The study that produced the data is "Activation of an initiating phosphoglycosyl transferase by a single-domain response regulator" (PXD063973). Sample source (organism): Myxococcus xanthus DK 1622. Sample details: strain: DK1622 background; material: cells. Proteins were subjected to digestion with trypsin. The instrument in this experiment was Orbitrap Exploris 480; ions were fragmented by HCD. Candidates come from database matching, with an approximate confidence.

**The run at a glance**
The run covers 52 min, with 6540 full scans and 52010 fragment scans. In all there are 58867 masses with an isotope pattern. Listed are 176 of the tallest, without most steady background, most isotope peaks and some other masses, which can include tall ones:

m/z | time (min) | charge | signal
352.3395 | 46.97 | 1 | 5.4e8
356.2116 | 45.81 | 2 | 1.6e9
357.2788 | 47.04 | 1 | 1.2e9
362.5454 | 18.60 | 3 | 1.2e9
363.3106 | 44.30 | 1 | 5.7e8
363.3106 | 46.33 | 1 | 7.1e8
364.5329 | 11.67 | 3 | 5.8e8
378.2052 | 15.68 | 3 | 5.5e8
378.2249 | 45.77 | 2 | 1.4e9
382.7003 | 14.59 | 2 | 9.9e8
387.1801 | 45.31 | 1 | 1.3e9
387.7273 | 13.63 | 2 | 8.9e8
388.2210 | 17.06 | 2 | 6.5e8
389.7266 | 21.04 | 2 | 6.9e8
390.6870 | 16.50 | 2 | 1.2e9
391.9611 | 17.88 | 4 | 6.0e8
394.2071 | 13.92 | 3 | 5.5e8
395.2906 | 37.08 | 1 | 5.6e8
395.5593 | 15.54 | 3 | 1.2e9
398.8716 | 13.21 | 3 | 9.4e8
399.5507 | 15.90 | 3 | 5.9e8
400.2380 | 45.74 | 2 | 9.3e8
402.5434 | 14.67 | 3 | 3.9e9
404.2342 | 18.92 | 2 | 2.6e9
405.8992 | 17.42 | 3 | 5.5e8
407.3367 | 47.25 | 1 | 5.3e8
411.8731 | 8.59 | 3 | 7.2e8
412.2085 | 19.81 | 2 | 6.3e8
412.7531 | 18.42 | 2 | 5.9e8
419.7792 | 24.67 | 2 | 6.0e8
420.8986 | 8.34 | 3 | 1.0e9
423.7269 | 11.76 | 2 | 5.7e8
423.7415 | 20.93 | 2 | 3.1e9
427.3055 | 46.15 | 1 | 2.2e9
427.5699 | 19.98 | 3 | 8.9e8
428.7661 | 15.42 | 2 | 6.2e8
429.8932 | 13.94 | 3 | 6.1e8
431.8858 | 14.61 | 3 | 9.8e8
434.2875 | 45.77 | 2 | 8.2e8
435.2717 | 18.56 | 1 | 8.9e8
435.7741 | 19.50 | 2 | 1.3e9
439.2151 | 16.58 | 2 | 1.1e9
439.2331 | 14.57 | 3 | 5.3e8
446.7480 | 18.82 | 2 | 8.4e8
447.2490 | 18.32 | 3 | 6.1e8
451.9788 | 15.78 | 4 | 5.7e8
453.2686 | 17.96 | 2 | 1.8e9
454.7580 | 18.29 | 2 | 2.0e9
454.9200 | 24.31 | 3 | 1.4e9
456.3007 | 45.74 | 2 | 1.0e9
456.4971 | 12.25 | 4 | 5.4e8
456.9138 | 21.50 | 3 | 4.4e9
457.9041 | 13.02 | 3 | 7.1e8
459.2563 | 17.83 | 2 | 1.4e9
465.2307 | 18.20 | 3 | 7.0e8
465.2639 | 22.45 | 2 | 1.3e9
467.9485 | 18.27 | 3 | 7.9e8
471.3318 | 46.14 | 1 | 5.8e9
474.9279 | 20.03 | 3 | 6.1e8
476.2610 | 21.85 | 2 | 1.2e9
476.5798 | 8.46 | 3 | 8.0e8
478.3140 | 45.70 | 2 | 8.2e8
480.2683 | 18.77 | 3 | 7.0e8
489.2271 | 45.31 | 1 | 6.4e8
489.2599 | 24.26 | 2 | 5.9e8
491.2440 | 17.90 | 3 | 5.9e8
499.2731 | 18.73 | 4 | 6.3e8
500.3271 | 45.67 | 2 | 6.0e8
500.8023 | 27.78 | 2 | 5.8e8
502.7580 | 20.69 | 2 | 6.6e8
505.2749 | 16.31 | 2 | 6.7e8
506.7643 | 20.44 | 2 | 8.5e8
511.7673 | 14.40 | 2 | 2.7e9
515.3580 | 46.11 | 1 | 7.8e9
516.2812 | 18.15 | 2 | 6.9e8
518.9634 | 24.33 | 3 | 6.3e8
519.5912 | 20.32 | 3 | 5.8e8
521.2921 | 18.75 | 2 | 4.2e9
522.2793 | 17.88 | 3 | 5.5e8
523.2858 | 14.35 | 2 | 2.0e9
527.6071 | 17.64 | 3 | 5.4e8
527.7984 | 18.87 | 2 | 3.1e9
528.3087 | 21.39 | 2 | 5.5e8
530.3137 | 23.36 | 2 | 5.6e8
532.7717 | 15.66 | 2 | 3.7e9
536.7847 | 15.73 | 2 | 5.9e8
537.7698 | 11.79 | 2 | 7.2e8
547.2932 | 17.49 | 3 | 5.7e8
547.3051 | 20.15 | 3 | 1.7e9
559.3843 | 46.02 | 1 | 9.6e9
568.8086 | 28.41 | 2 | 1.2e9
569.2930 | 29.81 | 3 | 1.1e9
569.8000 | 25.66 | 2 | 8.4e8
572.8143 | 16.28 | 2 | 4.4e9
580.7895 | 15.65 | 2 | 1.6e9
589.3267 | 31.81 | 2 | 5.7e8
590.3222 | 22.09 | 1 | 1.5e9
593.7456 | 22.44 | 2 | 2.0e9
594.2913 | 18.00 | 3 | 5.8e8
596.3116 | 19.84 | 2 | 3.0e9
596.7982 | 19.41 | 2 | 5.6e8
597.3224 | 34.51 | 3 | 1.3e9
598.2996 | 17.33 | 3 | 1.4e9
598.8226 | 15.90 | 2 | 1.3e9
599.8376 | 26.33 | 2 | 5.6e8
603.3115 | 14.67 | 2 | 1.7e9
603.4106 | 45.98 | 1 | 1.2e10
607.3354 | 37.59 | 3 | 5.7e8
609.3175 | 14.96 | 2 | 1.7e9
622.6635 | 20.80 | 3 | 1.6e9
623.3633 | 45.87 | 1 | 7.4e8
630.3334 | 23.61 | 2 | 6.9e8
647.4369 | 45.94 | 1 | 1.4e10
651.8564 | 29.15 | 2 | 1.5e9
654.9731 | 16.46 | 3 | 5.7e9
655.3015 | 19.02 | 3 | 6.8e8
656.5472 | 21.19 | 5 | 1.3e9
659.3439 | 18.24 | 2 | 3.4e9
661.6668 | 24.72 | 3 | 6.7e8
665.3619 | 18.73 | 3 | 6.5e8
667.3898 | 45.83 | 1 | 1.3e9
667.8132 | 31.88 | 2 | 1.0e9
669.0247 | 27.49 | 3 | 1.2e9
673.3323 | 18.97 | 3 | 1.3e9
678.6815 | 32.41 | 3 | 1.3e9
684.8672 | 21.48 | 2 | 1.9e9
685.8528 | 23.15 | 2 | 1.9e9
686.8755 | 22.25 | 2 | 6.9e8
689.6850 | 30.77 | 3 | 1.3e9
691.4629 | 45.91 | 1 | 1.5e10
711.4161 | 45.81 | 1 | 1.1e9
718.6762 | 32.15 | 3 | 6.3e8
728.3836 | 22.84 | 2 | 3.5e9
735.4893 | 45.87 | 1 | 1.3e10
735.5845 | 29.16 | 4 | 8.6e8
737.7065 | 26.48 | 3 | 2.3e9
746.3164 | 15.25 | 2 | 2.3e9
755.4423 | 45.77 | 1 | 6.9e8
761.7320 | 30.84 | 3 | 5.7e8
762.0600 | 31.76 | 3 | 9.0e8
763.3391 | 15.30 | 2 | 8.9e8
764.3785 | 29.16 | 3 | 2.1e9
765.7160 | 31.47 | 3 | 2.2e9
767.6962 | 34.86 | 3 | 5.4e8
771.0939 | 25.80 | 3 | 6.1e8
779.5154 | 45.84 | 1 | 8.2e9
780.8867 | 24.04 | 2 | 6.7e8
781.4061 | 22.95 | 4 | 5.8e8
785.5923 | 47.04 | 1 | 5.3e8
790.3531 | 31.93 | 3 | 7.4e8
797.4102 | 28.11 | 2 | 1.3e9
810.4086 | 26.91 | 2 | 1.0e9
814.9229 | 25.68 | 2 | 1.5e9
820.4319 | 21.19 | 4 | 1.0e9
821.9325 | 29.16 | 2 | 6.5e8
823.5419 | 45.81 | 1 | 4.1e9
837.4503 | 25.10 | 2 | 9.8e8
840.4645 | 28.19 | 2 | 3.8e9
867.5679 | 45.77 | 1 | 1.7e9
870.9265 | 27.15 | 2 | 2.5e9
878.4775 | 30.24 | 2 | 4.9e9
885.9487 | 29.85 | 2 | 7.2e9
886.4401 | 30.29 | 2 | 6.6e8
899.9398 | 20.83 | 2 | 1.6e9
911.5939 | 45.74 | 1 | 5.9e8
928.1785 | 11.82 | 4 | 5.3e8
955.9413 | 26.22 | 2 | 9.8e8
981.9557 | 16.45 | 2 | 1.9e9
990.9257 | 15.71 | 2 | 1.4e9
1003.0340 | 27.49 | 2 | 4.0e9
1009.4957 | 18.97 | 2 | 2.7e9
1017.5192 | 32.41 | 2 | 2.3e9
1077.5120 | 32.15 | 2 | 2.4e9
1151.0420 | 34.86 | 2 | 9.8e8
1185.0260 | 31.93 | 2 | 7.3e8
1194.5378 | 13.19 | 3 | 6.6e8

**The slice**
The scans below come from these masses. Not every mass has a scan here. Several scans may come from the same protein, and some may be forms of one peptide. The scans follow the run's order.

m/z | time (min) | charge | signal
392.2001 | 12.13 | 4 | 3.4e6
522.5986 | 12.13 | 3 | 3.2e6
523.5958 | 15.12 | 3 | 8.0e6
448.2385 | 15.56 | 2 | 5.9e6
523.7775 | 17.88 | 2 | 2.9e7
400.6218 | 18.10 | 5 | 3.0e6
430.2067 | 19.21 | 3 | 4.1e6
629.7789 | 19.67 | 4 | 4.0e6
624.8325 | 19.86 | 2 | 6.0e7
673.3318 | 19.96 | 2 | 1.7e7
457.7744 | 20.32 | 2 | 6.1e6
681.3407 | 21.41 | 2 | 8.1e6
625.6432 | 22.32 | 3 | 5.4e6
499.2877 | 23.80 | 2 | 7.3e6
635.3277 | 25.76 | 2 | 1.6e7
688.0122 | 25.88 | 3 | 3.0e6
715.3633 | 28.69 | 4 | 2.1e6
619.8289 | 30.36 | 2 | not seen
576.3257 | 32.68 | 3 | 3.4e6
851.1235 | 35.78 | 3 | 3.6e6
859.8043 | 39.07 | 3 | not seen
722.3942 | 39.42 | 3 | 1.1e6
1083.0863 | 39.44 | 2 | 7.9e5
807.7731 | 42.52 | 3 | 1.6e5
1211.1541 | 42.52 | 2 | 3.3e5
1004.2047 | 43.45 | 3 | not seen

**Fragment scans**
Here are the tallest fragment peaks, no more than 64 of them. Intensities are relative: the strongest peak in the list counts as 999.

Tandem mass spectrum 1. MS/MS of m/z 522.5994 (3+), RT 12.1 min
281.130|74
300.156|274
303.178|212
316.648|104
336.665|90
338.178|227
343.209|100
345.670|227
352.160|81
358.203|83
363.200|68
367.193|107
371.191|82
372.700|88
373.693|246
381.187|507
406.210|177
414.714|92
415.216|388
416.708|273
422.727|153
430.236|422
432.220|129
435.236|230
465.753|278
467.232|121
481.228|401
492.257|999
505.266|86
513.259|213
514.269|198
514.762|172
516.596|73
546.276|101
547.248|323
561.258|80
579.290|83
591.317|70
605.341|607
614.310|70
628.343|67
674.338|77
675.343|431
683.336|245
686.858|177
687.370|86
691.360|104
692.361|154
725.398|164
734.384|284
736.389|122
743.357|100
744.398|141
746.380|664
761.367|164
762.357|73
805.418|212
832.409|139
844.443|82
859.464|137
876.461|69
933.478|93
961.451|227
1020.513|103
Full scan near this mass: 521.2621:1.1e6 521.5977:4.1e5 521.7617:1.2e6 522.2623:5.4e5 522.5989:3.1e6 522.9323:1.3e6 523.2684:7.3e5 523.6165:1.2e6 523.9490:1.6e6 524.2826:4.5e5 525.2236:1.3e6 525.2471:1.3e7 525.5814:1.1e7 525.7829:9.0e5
Fragment annotation:
y3	435.236
y4	492.257
y5	605.341
y5(2+)	303.178
y6	734.384
y7	805.418
y8	876.461
y9	933.478
y10	1020.513
y11(2+)	579.290
y13(2+)	683.336
b3	338.178
b5	546.276
b7(2+)	345.670
b8	761.367
b8(2+)	381.187
b9	832.409
b9(2+)	416.708
b10	961.451
b10(2+)	481.228
y13-H2O(2+)	674.338
b7-H2O(2+)	336.665
b8-H2O	743.357
parent-H2O(3+)	516.596
internal ELG	300.156
internal AELG	371.191
Peptide: TVHAHSGAAELGPYR, 99%
Source protein: Glutamine--fructose-6-phosphate aminotransferase [isomerizing] (glmS, Q1DF02)

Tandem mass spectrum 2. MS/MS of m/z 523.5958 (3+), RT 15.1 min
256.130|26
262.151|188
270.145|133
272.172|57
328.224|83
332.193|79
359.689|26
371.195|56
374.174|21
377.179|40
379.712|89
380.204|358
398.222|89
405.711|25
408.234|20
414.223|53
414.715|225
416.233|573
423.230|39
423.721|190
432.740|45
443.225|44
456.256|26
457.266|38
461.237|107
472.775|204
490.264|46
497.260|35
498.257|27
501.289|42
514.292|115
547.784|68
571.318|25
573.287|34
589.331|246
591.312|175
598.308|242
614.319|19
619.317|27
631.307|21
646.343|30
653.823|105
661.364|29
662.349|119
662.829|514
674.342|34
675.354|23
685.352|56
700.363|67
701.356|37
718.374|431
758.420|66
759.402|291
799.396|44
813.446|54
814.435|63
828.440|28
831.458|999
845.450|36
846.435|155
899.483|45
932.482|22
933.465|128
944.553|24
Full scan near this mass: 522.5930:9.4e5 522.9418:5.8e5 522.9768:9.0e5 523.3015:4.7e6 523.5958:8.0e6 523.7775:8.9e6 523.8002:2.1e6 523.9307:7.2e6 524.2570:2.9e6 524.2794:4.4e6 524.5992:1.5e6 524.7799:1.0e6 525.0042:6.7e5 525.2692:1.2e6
Fragment annotation:
y2	272.172
y7(2+)	432.740
y8(2+)	497.260
y9(2+)	547.784
y10(2+)	598.308
y11(2+)	662.829
b3	374.174
y5-NH3	675.354
y11-H2O(2+)	653.823
Peptide: MLETTETATYRPR, 99%
Source protein: histidine kinase (MXAN_5715, Q1D0H0)

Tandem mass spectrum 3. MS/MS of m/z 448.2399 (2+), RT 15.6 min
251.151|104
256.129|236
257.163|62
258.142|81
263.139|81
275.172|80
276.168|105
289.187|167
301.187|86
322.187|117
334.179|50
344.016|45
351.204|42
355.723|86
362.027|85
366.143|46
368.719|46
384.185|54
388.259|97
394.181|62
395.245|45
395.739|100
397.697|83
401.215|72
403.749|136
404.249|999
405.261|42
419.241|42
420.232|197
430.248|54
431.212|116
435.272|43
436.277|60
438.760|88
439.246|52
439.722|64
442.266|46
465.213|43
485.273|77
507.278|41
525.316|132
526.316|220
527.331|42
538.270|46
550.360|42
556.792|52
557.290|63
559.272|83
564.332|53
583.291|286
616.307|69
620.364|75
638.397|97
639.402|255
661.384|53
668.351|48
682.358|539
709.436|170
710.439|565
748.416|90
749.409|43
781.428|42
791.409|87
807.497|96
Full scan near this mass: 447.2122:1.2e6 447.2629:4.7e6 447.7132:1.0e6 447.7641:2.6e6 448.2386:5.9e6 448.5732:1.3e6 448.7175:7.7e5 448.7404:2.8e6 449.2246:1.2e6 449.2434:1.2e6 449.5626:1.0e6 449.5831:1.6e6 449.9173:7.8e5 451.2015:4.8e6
Fragment annotation:
y3	289.187
y4	420.232
y5	583.291
y6	682.358
y7	781.428
parent-NH3(2+)	439.722
Peptide: NVVYMAAK, 99%
Source protein: diguanylate cyclase (MXAN_4463, Q1D3Y9)

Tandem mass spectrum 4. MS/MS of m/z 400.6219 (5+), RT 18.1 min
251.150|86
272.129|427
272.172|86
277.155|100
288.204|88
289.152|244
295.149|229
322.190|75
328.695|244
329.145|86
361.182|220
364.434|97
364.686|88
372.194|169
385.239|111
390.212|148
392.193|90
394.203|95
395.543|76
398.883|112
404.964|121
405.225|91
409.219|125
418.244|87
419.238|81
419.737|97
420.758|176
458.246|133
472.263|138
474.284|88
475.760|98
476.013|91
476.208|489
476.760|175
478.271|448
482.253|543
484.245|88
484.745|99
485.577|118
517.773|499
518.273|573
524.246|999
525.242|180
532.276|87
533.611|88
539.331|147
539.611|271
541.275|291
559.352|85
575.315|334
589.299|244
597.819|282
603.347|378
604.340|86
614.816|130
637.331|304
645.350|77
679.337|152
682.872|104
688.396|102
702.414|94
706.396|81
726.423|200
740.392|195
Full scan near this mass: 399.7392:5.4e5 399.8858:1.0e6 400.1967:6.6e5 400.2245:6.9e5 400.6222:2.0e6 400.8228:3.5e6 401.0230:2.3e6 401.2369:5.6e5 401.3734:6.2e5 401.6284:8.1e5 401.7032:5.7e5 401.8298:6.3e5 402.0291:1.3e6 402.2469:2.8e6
Fragment annotation:
y6(2+)	419.737
y7(2+)	476.760
y8(2+)	541.275
y8(3+)	361.182
y9(2+)	597.819
y9(3+)	398.883
y11(2+)	682.872
y12(2+)	740.392
y13(3+)	539.611
y8-H2O(2+)	532.276
y9-NH3(2+)	589.299
y10-H2O(2+)	645.350
Peptide: VALVHN(deam)GIIENHQELRR, 75%; or something else, 25%
Source protein: Glutamine--fructose-6-phosphate aminotransferase [isomerizing] (glmS, Q1DF02), if the peptide is right

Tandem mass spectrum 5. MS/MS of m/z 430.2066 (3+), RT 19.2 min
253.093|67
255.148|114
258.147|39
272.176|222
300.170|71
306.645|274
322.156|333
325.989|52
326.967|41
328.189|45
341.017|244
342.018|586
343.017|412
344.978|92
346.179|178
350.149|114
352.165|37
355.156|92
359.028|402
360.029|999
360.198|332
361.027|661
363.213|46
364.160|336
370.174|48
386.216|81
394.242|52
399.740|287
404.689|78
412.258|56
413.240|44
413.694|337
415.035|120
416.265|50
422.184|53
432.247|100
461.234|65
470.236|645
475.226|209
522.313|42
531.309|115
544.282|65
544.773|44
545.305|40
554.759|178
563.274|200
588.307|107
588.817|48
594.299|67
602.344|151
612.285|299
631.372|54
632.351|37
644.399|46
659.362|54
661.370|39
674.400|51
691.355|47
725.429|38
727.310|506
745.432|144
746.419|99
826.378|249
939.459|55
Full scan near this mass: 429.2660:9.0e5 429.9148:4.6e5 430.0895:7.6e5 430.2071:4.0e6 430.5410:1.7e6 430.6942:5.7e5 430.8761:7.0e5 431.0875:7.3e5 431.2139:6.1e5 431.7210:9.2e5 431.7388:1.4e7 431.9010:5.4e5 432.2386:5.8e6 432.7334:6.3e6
Fragment annotation:
y3	360.198
y4	475.226
y5	612.285
y5(2+)	306.645
y6	727.310
y6(2+)	364.160
y7	826.378
y7(2+)	413.694
y8	939.459
y8(2+)	470.236
y9(2+)	563.274
b2	350.149
y6-H2O(2+)	355.156
y7-H2O(2+)	404.689
y8-H2O(2+)	461.234
y9-NH3(2+)	554.759
a2	322.156
internal DH	253.093
internal WL-CO	272.176
internal WL	300.170
internal LVD	328.189
Peptide: YWLVDHDGQR, 99%
Source protein: Glutamine--fructose-6-phosphate aminotransferase [isomerizing] (glmS, Q1DF02)

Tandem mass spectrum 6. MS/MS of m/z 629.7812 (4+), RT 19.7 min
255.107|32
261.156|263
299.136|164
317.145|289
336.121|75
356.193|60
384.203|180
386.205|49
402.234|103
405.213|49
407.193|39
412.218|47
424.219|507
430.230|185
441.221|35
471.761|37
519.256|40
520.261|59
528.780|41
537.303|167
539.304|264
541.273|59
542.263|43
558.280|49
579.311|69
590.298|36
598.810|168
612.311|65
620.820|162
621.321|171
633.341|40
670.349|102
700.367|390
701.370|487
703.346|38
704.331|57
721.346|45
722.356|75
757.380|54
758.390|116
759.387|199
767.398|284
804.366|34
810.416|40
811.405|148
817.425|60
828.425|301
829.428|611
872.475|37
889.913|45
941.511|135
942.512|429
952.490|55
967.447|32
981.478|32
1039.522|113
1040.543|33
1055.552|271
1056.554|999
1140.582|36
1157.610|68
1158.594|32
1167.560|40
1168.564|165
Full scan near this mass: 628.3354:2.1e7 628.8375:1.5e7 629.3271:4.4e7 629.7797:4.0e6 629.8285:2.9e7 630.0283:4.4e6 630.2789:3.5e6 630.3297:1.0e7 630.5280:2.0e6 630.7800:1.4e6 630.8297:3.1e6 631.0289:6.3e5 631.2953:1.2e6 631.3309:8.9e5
Fragment annotation:
y5	539.304
y6	670.349
y7	767.398
y7(2+)	384.203
y8(2+)	441.221
y15(2+)	804.366
y19(2+)	967.447
b3	336.121
Peptide: GYDSC(cam)GVAVHEASMGNNPMGGLHR, 90%
Source protein: Glutamine--fructose-6-phosphate aminotransferase [isomerizing] (glmS, Q1DF02)
Probable second peptide in the scan: TTNLQYIYNK [z=2] - y2 261.156, b3 317.145, y3 424.219, b4 430.230, y4 537.303, y5 700.367, y6 828.425, y7 941.511, y8 1055.552

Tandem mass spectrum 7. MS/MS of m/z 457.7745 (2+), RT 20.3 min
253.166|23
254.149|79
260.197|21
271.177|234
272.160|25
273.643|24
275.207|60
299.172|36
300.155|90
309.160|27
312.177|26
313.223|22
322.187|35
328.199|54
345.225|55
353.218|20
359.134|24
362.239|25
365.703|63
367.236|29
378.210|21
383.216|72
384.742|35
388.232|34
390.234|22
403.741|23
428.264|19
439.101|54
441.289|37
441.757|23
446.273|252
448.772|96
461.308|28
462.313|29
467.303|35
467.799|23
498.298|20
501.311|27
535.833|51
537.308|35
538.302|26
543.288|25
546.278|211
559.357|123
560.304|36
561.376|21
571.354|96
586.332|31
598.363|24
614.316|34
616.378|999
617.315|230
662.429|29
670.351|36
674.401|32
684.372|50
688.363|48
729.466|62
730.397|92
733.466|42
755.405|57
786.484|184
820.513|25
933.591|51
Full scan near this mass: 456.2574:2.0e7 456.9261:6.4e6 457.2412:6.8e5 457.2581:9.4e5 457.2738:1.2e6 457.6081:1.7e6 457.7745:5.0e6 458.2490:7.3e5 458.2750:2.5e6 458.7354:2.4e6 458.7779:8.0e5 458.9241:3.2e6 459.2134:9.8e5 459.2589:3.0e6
Fragment annotation:
y3	345.225
y4	446.273
y5	559.357
y6	616.378
y7	729.466
y8	786.484
b4	299.172
y3-NH3	328.199
y4-H2O	428.264
y5-H2O(2+)	271.177
y6-H2O	598.363
y8-H2O(2+)	384.742
parent-H2O(2+)	448.772
internal GLT-H2O	254.149
internal GLT	272.160
Peptide: GAGLGLTVAR, 99%
Source protein: histidine kinase (MXAN_5715, Q1D0H0)

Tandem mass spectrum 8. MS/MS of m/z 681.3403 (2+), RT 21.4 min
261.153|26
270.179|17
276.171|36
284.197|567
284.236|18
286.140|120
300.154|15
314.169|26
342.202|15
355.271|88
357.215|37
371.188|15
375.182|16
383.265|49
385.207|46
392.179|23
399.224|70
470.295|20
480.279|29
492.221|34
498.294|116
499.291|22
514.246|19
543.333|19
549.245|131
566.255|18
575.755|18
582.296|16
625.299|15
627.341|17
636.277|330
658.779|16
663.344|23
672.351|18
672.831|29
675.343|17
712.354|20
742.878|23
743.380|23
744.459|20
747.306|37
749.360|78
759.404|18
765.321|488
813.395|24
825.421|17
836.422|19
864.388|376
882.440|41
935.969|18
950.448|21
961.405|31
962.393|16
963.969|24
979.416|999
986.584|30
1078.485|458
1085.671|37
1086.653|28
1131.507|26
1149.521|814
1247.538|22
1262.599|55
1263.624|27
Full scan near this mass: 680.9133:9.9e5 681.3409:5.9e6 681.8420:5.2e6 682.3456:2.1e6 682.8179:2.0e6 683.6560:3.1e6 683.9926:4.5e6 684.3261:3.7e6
Fragment annotation:
y4	492.221
y5	549.245
y6	636.277
y7	765.321
y8	864.388
y9	979.416
y10	1078.485
y11	1149.521
y12	1262.599
b3	284.197
b4	383.265
b5	498.294
y7-H2O	747.306
y9-H2O	961.405
y9-NH3	962.393
y11-H2O	1131.507
y11-H2O(2+)	566.255
b5-H2O	480.279
a4	355.271
a5	470.295
parent-NH3(2+)	672.831
internal AVD	286.140
internal VDV	314.169
internal AVDV	385.207
internal LAVD	399.224
Peptide: VLAVDVESGGMER, 99%
Source protein: histidine kinase (MXAN_5715, Q1D0H0)

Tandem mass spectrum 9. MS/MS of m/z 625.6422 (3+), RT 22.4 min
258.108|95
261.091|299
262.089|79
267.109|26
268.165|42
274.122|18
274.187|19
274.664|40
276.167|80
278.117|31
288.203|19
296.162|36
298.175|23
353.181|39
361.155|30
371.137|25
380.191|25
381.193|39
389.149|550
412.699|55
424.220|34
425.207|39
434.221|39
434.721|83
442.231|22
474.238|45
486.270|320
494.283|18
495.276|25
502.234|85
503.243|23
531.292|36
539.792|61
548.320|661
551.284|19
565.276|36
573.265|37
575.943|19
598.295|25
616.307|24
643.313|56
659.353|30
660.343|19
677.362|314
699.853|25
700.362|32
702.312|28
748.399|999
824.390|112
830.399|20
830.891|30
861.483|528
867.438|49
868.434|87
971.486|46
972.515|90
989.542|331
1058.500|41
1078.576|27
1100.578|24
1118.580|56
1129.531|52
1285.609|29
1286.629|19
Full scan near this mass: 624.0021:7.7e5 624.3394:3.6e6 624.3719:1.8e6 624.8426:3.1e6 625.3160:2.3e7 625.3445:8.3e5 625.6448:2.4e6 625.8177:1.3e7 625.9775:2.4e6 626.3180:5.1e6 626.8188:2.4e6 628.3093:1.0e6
Fragment annotation:
y5	598.295
y7	824.390
y7(2+)	412.699
y9	1058.500
y10	1129.531
y10(2+)	565.276
y12	1285.609
y12(2+)	643.313
y13(2+)	699.853
y15(2+)	830.399
b3-H2O	298.175
y13(2+) isotope	700.362
Peptide: LTTC(cam)IGVASFPEHAQDK picked at isotope +1, 85%; or something else, 15%
Source protein: diguanylate cyclase (MXAN_4463, Q1D3Y9)

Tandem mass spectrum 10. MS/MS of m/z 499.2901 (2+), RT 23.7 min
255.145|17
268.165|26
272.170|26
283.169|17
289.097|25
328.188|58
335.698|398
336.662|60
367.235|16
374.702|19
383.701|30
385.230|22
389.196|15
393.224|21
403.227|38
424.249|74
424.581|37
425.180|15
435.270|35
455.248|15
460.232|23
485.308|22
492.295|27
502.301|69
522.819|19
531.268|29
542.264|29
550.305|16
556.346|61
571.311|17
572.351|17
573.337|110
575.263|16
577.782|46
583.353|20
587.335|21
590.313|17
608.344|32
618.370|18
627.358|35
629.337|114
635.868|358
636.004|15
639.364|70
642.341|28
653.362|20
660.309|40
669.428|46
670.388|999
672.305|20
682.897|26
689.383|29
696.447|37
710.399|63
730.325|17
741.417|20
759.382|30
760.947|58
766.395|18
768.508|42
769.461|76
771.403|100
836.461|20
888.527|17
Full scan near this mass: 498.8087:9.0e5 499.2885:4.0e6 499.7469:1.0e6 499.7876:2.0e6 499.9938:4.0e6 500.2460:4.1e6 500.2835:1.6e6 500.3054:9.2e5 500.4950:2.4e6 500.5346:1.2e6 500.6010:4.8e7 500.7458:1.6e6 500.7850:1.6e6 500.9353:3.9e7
Fragment annotation:
y3	403.227
y4	502.301
y5	573.337
y6	670.388
y6(2+)	335.698
y7	769.461
y7(2+)	385.230
b3	328.188
y6-NH3	653.362
internal VPA	268.165
internal VPAV	367.235
Peptide: DLVPAVVER, 90%
Source protein: histidine kinase (MXAN_5715, Q1D0H0)

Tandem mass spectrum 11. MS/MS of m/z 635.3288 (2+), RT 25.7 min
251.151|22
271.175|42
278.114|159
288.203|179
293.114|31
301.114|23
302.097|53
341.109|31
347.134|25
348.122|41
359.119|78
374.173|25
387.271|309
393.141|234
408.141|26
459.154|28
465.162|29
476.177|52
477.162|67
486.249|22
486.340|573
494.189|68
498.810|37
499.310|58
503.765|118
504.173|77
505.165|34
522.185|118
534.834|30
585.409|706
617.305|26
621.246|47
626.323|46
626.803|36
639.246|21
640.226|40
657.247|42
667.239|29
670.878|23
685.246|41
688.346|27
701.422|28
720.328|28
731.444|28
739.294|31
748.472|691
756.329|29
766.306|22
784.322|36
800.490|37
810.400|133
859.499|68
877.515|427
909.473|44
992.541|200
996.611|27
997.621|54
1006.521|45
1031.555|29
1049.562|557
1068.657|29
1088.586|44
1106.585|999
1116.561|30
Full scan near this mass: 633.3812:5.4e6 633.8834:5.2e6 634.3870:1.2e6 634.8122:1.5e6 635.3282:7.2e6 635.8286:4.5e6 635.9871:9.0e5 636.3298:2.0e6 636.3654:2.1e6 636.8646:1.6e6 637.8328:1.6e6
Fragment annotation:
y2	288.203
y3	387.271
y4	486.340
y5	585.409
y6	748.472
y7	877.515
y8	992.541
y9	1049.562
y10	1106.585
b3	278.114
b4	393.141
b5	522.185
b6	685.246
b7	784.322
y2-NH3	271.175
y6-NH3	731.444
y7-H2O	859.499
y9-H2O	1031.555
b5-H2O	504.173
b6-H2O	667.239
b7-H2O	766.306
a5	494.189
parent-H2O(2+)	626.323
internal EY	293.114
internal GDE	302.097
internal GGDE	359.119
internal DEY	408.141
internal GDEY	465.162
Peptide: YGGDEYVVVLR, 99%
Source protein: diguanylate cyclase (MXAN_4463, Q1D3Y9)

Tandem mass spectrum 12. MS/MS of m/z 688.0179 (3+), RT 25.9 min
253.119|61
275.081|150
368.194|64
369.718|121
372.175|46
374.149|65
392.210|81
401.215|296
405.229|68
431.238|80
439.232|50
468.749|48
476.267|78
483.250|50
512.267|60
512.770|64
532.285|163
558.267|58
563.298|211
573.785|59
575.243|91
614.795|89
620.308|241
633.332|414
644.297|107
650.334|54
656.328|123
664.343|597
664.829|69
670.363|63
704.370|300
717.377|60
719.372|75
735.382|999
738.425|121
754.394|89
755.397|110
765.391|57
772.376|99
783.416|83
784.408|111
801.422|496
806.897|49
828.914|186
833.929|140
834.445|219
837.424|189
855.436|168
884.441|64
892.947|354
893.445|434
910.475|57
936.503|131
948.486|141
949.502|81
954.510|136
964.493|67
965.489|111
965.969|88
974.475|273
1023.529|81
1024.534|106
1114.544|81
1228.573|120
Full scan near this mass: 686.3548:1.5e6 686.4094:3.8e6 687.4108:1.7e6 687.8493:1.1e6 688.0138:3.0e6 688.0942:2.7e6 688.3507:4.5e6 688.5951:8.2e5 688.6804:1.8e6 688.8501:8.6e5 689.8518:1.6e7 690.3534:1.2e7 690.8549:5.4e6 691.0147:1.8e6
Fragment annotation:
y3	405.229
y4	476.267
y5	563.298
y6	664.343
y7	735.382
y7(2+)	368.194
y8	834.445
y9	948.486
b7	754.394
b8	855.436
b9	954.510
b10	1114.544
b11	1228.573
b11(2+)	614.795
y7-H2O	717.377
y18-H2O(2+)	965.969
b8-H2O	837.424
b9-H2O	936.503
b9-H2O(2+)	468.749
internal VC(cam)N	374.149
Peptide: LGMTHTLTVC(cam)NVATSAMVR, 90%
Source protein: Glutamine--fructose-6-phosphate aminotransferase [isomerizing] (glmS, Q1DF02)
Probable second peptide in the scan: KKDDDTVQTFVHELQYPATTNAAR [z=4] - y4 431.238, y5 532.285, y6 633.332, y7 704.370, y8 801.422

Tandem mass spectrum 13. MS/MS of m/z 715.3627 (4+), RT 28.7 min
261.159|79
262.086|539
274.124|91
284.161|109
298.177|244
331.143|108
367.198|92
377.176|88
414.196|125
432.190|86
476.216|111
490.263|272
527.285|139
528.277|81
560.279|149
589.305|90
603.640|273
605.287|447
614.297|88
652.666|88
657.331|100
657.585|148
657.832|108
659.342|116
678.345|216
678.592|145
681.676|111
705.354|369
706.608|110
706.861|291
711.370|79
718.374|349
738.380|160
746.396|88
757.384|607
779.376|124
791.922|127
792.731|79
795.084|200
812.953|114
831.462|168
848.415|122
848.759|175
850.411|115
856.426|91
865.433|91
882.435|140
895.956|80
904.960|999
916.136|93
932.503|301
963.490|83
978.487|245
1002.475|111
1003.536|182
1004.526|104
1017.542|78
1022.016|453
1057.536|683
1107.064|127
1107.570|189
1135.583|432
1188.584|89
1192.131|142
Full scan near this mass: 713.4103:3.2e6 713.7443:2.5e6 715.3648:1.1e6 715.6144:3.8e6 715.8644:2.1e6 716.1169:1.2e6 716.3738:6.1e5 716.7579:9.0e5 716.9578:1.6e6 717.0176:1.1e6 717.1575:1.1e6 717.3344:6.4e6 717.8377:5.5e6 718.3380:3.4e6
Fragment annotation:
y3	377.176
y4	490.263
y5	605.287
y6	718.374
y7	831.462
y8	932.503
y9	1003.536
y14(2+)	791.922
y14(3+)	528.277
y15(2+)	856.426
y16(2+)	904.960
y16(3+)	603.640
y17(2+)	978.487
y17(3+)	652.666
y18(2+)	1022.016
y18(3+)	681.676
y19(2+)	1057.536
y19(3+)	705.354
y20(2+)	1107.064
y20(3+)	738.380
y21(2+)	1135.583
y21(3+)	757.384
y22(2+)	1192.131
y22(3+)	795.084
y23(3+)	848.415
b4	476.216
b5	589.305
y16-H2O(2+)	895.956
b3-H2O	298.177
internal TC(cam)	262.086
internal C(cam)I	274.124
internal C(cam)IG	331.143
internal TC(cam)IG	432.190
y20(2+) isotope	1107.570
Peptide: LTTC(cam)IGVASFPEHAQDKATLLDLSDR, 99%
Source protein: diguanylate cyclase (MXAN_4463, Q1D3Y9)

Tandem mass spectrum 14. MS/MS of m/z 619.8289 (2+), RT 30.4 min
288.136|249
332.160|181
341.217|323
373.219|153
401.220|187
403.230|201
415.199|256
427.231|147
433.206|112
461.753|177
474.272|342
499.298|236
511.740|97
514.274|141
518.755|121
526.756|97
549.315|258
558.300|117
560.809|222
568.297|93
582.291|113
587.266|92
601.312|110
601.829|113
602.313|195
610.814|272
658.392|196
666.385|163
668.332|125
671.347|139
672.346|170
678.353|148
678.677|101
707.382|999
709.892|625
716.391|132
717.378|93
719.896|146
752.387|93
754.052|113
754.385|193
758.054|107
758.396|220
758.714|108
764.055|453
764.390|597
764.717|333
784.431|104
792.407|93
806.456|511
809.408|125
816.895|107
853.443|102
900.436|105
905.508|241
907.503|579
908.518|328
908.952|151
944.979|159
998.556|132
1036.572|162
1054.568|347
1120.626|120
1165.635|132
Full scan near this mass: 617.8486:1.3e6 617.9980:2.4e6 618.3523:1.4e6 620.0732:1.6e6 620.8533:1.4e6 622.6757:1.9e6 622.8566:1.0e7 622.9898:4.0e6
Fragment annotation:
y5	549.315
y7	707.382
y8	806.456
y9	907.503
y10	1054.568
b3	332.160
b4	433.206
b4-H2O	415.199
Peptide: SPFTVSAGGLFR, 90%
Source protein: Thrombospondin type 3 repeat family protein (MXAN_1334, Q1DCN2)

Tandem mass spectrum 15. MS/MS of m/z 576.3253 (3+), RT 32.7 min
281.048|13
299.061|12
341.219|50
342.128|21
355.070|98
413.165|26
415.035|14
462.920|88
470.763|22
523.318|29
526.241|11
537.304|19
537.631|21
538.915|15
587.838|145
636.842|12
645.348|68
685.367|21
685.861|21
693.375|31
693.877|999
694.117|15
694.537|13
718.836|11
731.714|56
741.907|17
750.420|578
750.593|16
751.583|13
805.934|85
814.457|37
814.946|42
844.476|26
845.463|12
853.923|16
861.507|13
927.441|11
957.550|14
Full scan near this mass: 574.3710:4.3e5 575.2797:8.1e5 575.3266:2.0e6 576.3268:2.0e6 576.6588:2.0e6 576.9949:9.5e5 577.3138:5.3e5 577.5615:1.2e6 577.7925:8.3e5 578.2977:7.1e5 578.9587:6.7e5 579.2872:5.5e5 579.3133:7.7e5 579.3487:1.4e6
Fragment annotation:
y7	861.507
y9(2+)	523.318
y10(2+)	587.838
y11(2+)	645.348
y12(2+)	693.877
y12(3+)	462.920
y13(2+)	750.420
y14(2+)	814.457
b3	341.219
y7-NH3	844.476
y11-NH3(2+)	636.842
y12-NH3(2+)	685.367
y13-NH3(2+)	741.907
y14-NH3(2+)	805.934
internal PDE	342.128
internal PDEA	413.165
Peptide: VQLPDEAIAVVFNRR, 99%
Source protein: histidine kinase (MXAN_5715, Q1D0H0)

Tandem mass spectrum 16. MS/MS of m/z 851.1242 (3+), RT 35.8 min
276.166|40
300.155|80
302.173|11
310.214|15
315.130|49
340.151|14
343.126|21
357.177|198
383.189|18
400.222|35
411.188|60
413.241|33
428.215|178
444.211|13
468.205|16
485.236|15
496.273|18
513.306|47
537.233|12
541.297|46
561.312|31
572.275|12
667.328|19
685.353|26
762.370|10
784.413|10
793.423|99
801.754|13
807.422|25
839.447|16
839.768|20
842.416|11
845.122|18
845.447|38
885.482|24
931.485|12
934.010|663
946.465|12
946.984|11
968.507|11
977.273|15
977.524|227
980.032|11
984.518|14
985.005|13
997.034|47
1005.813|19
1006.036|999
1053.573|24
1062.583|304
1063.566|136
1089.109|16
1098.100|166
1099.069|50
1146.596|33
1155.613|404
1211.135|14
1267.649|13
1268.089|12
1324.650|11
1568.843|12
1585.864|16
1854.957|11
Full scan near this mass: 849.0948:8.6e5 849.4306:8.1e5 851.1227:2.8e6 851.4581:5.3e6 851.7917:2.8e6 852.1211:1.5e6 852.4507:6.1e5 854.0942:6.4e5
Fragment annotation:
y2	276.166
y4	561.312
y14(2+)	793.423
y16(2+)	885.482
y17(2+)	934.010
y18(2+)	977.524
y19(2+)	1006.036
y20(2+)	1062.583
y21(2+)	1098.100
y22(2+)	1155.613
b3	357.177
b4	428.215
b5	541.297
b7	685.353
y14-H2O(2+)	784.413
y19-H2O(2+)	997.034
y20-H2O(2+)	1053.573
y22-H2O(2+)	1146.596
y23-NH3(2+)	1211.135
b3-NH3	340.151
b4-NH3	411.188
a4	400.222
a5	513.306
parent-H2O(3+)	845.122
parent-NH3(3+)	845.447
internal DAL	300.155
internal LPV	310.214
internal QDA	315.130
Peptide: LQDALGSPALPVLMLTPSADRETR, 90%
Source protein: histidine kinase (MXAN_5715, Q1D0H0)

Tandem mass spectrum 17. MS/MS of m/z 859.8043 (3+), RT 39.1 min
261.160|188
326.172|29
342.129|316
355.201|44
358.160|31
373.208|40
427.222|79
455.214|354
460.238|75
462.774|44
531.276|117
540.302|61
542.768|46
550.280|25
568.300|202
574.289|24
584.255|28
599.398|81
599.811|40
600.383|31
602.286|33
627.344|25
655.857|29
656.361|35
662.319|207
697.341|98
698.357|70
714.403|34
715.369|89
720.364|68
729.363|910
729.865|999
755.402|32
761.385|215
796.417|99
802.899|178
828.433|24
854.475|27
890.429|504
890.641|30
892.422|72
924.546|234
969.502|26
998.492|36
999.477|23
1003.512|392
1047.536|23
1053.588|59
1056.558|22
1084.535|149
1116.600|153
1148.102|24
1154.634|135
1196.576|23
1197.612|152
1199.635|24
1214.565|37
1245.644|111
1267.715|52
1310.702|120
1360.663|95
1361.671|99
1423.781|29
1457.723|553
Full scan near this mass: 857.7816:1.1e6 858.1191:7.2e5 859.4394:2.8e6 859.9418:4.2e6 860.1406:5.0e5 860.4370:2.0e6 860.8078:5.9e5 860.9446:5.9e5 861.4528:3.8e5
Fragment annotation:
y6	714.403
y8	924.546
y8(2+)	462.774
y9	1053.588
y10	1154.634
y11	1267.715
b5	627.344
b7	755.402
b8	854.475
b9	969.502
b10	1084.535
b10(2+)	542.768
b11	1197.612
b12	1310.702
b12(2+)	655.857
b13	1423.781
b12(2+) isotope	656.361
Peptide: REVLEAGVDDLLITEPLDPLELK, 90%
Source protein: histidine kinase (MXAN_5715, Q1D0H0)
Probable second peptide in the scan: IFPDELIEVMASEPK [z=2] - b2 261.160, y3 373.208, y4 460.238, y5 531.276, b5 602.286, y6 662.319, b6 715.369, y7 761.385, y8 890.429, y9 1003.512, b9 1056.558, y10 1116.600, y11 1245.644, y12 1360.663, y13 1457.723

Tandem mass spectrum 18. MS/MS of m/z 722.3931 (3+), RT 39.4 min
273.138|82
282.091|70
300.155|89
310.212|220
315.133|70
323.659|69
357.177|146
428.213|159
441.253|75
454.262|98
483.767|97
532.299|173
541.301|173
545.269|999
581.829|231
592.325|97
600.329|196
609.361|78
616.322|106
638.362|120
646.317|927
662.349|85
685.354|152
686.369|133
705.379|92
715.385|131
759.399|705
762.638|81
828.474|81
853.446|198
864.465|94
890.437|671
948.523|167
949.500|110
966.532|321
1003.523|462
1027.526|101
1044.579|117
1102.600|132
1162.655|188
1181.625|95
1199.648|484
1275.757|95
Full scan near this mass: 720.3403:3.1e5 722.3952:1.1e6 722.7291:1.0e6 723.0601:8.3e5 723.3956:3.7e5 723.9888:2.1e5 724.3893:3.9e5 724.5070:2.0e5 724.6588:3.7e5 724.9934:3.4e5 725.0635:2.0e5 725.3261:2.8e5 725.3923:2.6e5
Compared with scan 16, the neutral mass is about 386.19 Da lighter. The peaks in common include scan 16's b3, b4, b5 and b7. Shifted by that mass, divided by the ion's charge: that scan's y14(2+) to 600.329 (y11(2+) here).
Fragment annotation:
y5	545.269
y5(2+)	273.138
y6	646.317
y6(2+)	323.659
y7	759.399
y8	890.437
y9	1003.523
y10	1102.600
y11	1199.648
y11(2+)	600.329
b3	357.177
b4	428.213
b5	541.301
b7	685.354
b9	853.446
b10	966.532
b12	1162.655
y11-H2O	1181.625
b10-H2O	948.523
b10-NH3	949.500
internal DAL	300.155
internal LPV	310.212
internal QDA	315.133
internal PVLM	441.253
Peptide: LQDALGSPALPVLMLTPSADR, 99%
Source protein: histidine kinase (MXAN_5715, Q1D0H0)

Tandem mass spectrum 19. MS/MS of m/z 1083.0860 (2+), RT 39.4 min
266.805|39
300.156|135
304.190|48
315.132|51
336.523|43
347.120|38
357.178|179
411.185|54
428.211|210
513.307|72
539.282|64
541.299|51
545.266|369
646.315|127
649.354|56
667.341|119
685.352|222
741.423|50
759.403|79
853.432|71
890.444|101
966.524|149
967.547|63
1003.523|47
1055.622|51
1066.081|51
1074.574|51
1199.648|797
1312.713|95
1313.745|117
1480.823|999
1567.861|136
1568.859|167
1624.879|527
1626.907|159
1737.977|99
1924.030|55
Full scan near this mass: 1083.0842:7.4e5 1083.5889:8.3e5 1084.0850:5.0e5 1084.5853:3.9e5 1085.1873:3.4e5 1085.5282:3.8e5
Same neutral mass as scan 18, in a different charge state and at about the same time. The peaks in common include scan 18's b9, b10, y5, y6, y7, y8, y9 and y11.
Fragment annotation:
y5	545.266
y6	646.315
y7	759.403
y8	890.444
y9	1003.523
y11	1199.648
y12	1312.713
y14	1480.823
y15	1567.861
y16	1624.879
y17	1737.977
y19	1924.030
b3	357.178
b4	428.211
b5	541.299
b7	685.352
b9	853.432
b10	966.524
b4-NH3	411.185
b7-H2O	667.341
a5	513.307
parent-NH3(2+)	1074.574
internal DAL	300.156
internal QDA	315.132
y15 isotope	1568.859
Peptide: LQDALGSPALPVLMLTPSADR, 99%
Source protein: histidine kinase (MXAN_5715, Q1D0H0)

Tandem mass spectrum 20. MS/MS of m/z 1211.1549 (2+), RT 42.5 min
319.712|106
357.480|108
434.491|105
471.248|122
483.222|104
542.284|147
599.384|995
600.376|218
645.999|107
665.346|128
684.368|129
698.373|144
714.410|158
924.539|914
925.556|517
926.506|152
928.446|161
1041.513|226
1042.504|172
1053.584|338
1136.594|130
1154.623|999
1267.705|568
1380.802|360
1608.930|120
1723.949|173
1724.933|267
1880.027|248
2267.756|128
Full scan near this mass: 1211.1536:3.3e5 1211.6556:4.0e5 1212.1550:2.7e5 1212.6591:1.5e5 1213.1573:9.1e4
Relative to scan 17, the neutral mass is about 156.10 Da lighter. Recurring here: that scan's y6, y8, y9, y10 and y11. Shifted by that mass: scan 17's b5 to 471.248 (b4 here), b8 to 698.373 (b7 here), b11 to 1041.513 (b10 here).
Fragment annotation:
y5	599.384
y6	714.410
y8	924.539
y9	1053.584
y10	1154.623
y11	1267.705
y12	1380.802
y14	1608.930
y15	1723.949
y17	1880.027
b4	471.248
b5	542.284
b7	698.373
b10	1041.513
b11-H2O	1136.594
Peptide: EVLEAGVDDLLITEPLDPLELK, 99%
Source protein: histidine kinase (MXAN_5715, Q1D0H0)

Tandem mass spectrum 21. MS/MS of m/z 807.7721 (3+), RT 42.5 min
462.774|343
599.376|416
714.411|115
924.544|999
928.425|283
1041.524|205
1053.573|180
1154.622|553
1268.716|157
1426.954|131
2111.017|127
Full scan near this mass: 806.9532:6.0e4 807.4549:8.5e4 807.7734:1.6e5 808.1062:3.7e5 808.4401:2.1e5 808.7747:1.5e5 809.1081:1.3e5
The same neutral mass as scan 20, in a different charge state and at about the same time. Shared peaks include that scan's b10, y5, y6, y8, y9 and y10.
Fragment annotation:
y5	599.376
y6	714.411
y8	924.544
y8(2+)	462.774
y9	1053.573
y10	1154.622
b9	928.425
b10	1041.524
Peptide: EVLEAGVDDLLITEPLDPLELK, 90%
Source protein: histidine kinase (MXAN_5715, Q1D0H0)

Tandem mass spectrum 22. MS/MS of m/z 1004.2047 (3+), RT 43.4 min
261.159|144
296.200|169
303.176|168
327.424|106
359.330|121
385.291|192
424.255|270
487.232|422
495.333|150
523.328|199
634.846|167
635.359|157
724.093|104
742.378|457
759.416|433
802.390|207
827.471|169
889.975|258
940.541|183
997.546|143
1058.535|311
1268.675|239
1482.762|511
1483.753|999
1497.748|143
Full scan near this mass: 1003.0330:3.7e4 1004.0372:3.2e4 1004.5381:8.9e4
Fragment annotation: no ion series assigned
Peptide: unidentified

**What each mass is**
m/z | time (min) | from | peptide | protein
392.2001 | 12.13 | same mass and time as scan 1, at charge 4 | TVHAHSGAAELGPYR | glmS
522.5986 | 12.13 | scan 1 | TVHAHSGAAELGPYR | glmS
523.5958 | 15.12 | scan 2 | MLETTETATYRPR | histidine kinase (Q1D0H0)
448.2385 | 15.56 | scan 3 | NVVYMAAK | diguanylate cyclase (Q1D3Y9)
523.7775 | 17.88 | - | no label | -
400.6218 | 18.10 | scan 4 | VALVHN(deam)GIIENHQELRR (uncertain) | glmS, if the peptide is right
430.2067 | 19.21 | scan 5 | YWLVDHDGQR | glmS
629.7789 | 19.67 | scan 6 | GYDSC(cam)GVAVHEASMGNNPMGGLHR | glmS
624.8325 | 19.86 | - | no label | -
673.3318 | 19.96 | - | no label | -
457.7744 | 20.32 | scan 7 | GAGLGLTVAR | histidine kinase (Q1D0H0)
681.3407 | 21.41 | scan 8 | VLAVDVESGGMER | histidine kinase (Q1D0H0)
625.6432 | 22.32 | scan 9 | LTTC(cam)IGVASFPEHAQDK picked at isotope +1 | diguanylate cyclase (Q1D3Y9)
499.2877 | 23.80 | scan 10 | DLVPAVVER | histidine kinase (Q1D0H0)
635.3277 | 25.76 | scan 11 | YGGDEYVVVLR | diguanylate cyclase (Q1D3Y9)
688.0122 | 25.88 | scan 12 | LGMTHTLTVC(cam)NVATSAMVR | glmS
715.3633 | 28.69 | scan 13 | LTTC(cam)IGVASFPEHAQDKATLLDLSDR | diguanylate cyclase (Q1D3Y9)
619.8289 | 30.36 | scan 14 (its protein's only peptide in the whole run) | SPFTVSAGGLFR | Thrombospondin type 3 repeat family protein (Q1DCN2) (rests on one peptide)
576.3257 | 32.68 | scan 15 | VQLPDEAIAVVFNRR | histidine kinase (Q1D0H0)
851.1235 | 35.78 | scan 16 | LQDALGSPALPVLMLTPSADRETR | histidine kinase (Q1D0H0)
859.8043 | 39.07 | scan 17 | REVLEAGVDDLLITEPLDPLELK | histidine kinase (Q1D0H0)
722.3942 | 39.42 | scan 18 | LQDALGSPALPVLMLTPSADR | histidine kinase (Q1D0H0)
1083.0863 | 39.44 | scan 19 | LQDALGSPALPVLMLTPSADR | histidine kinase (Q1D0H0)
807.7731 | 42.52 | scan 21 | EVLEAGVDDLLITEPLDPLELK | histidine kinase (Q1D0H0)
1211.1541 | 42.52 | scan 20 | EVLEAGVDDLLITEPLDPLELK | histidine kinase (Q1D0H0)
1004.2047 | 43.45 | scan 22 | no label | -

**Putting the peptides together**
- Scans 1, 5, 6 and 12: 4 peptides of Glutamine--fructose-6-phosphate aminotransferase [isomerizing] (glmS, Q1DF02). These scans cover residues 28-51, 237-246, 256-270 and 392-410 of its 636 residues. Scan 4 may belong here too.
- Scans 2, 7, 8, 10, 15, 16, 17, 18, 19, 20 and 21: 9 peptides of histidine kinase (MXAN_5715, Q1D0H0). These scans cover residues 13-38, 87-133, 247-255, 269-283 and 357-366 of its 399 residues.
- Scans 3, 9, 11 and 13: 4 peptides of diguanylate cyclase (MXAN_4463, Q1D3Y9). These scans cover residues 355-365, 398-423 and 434-441 of its 457 residues.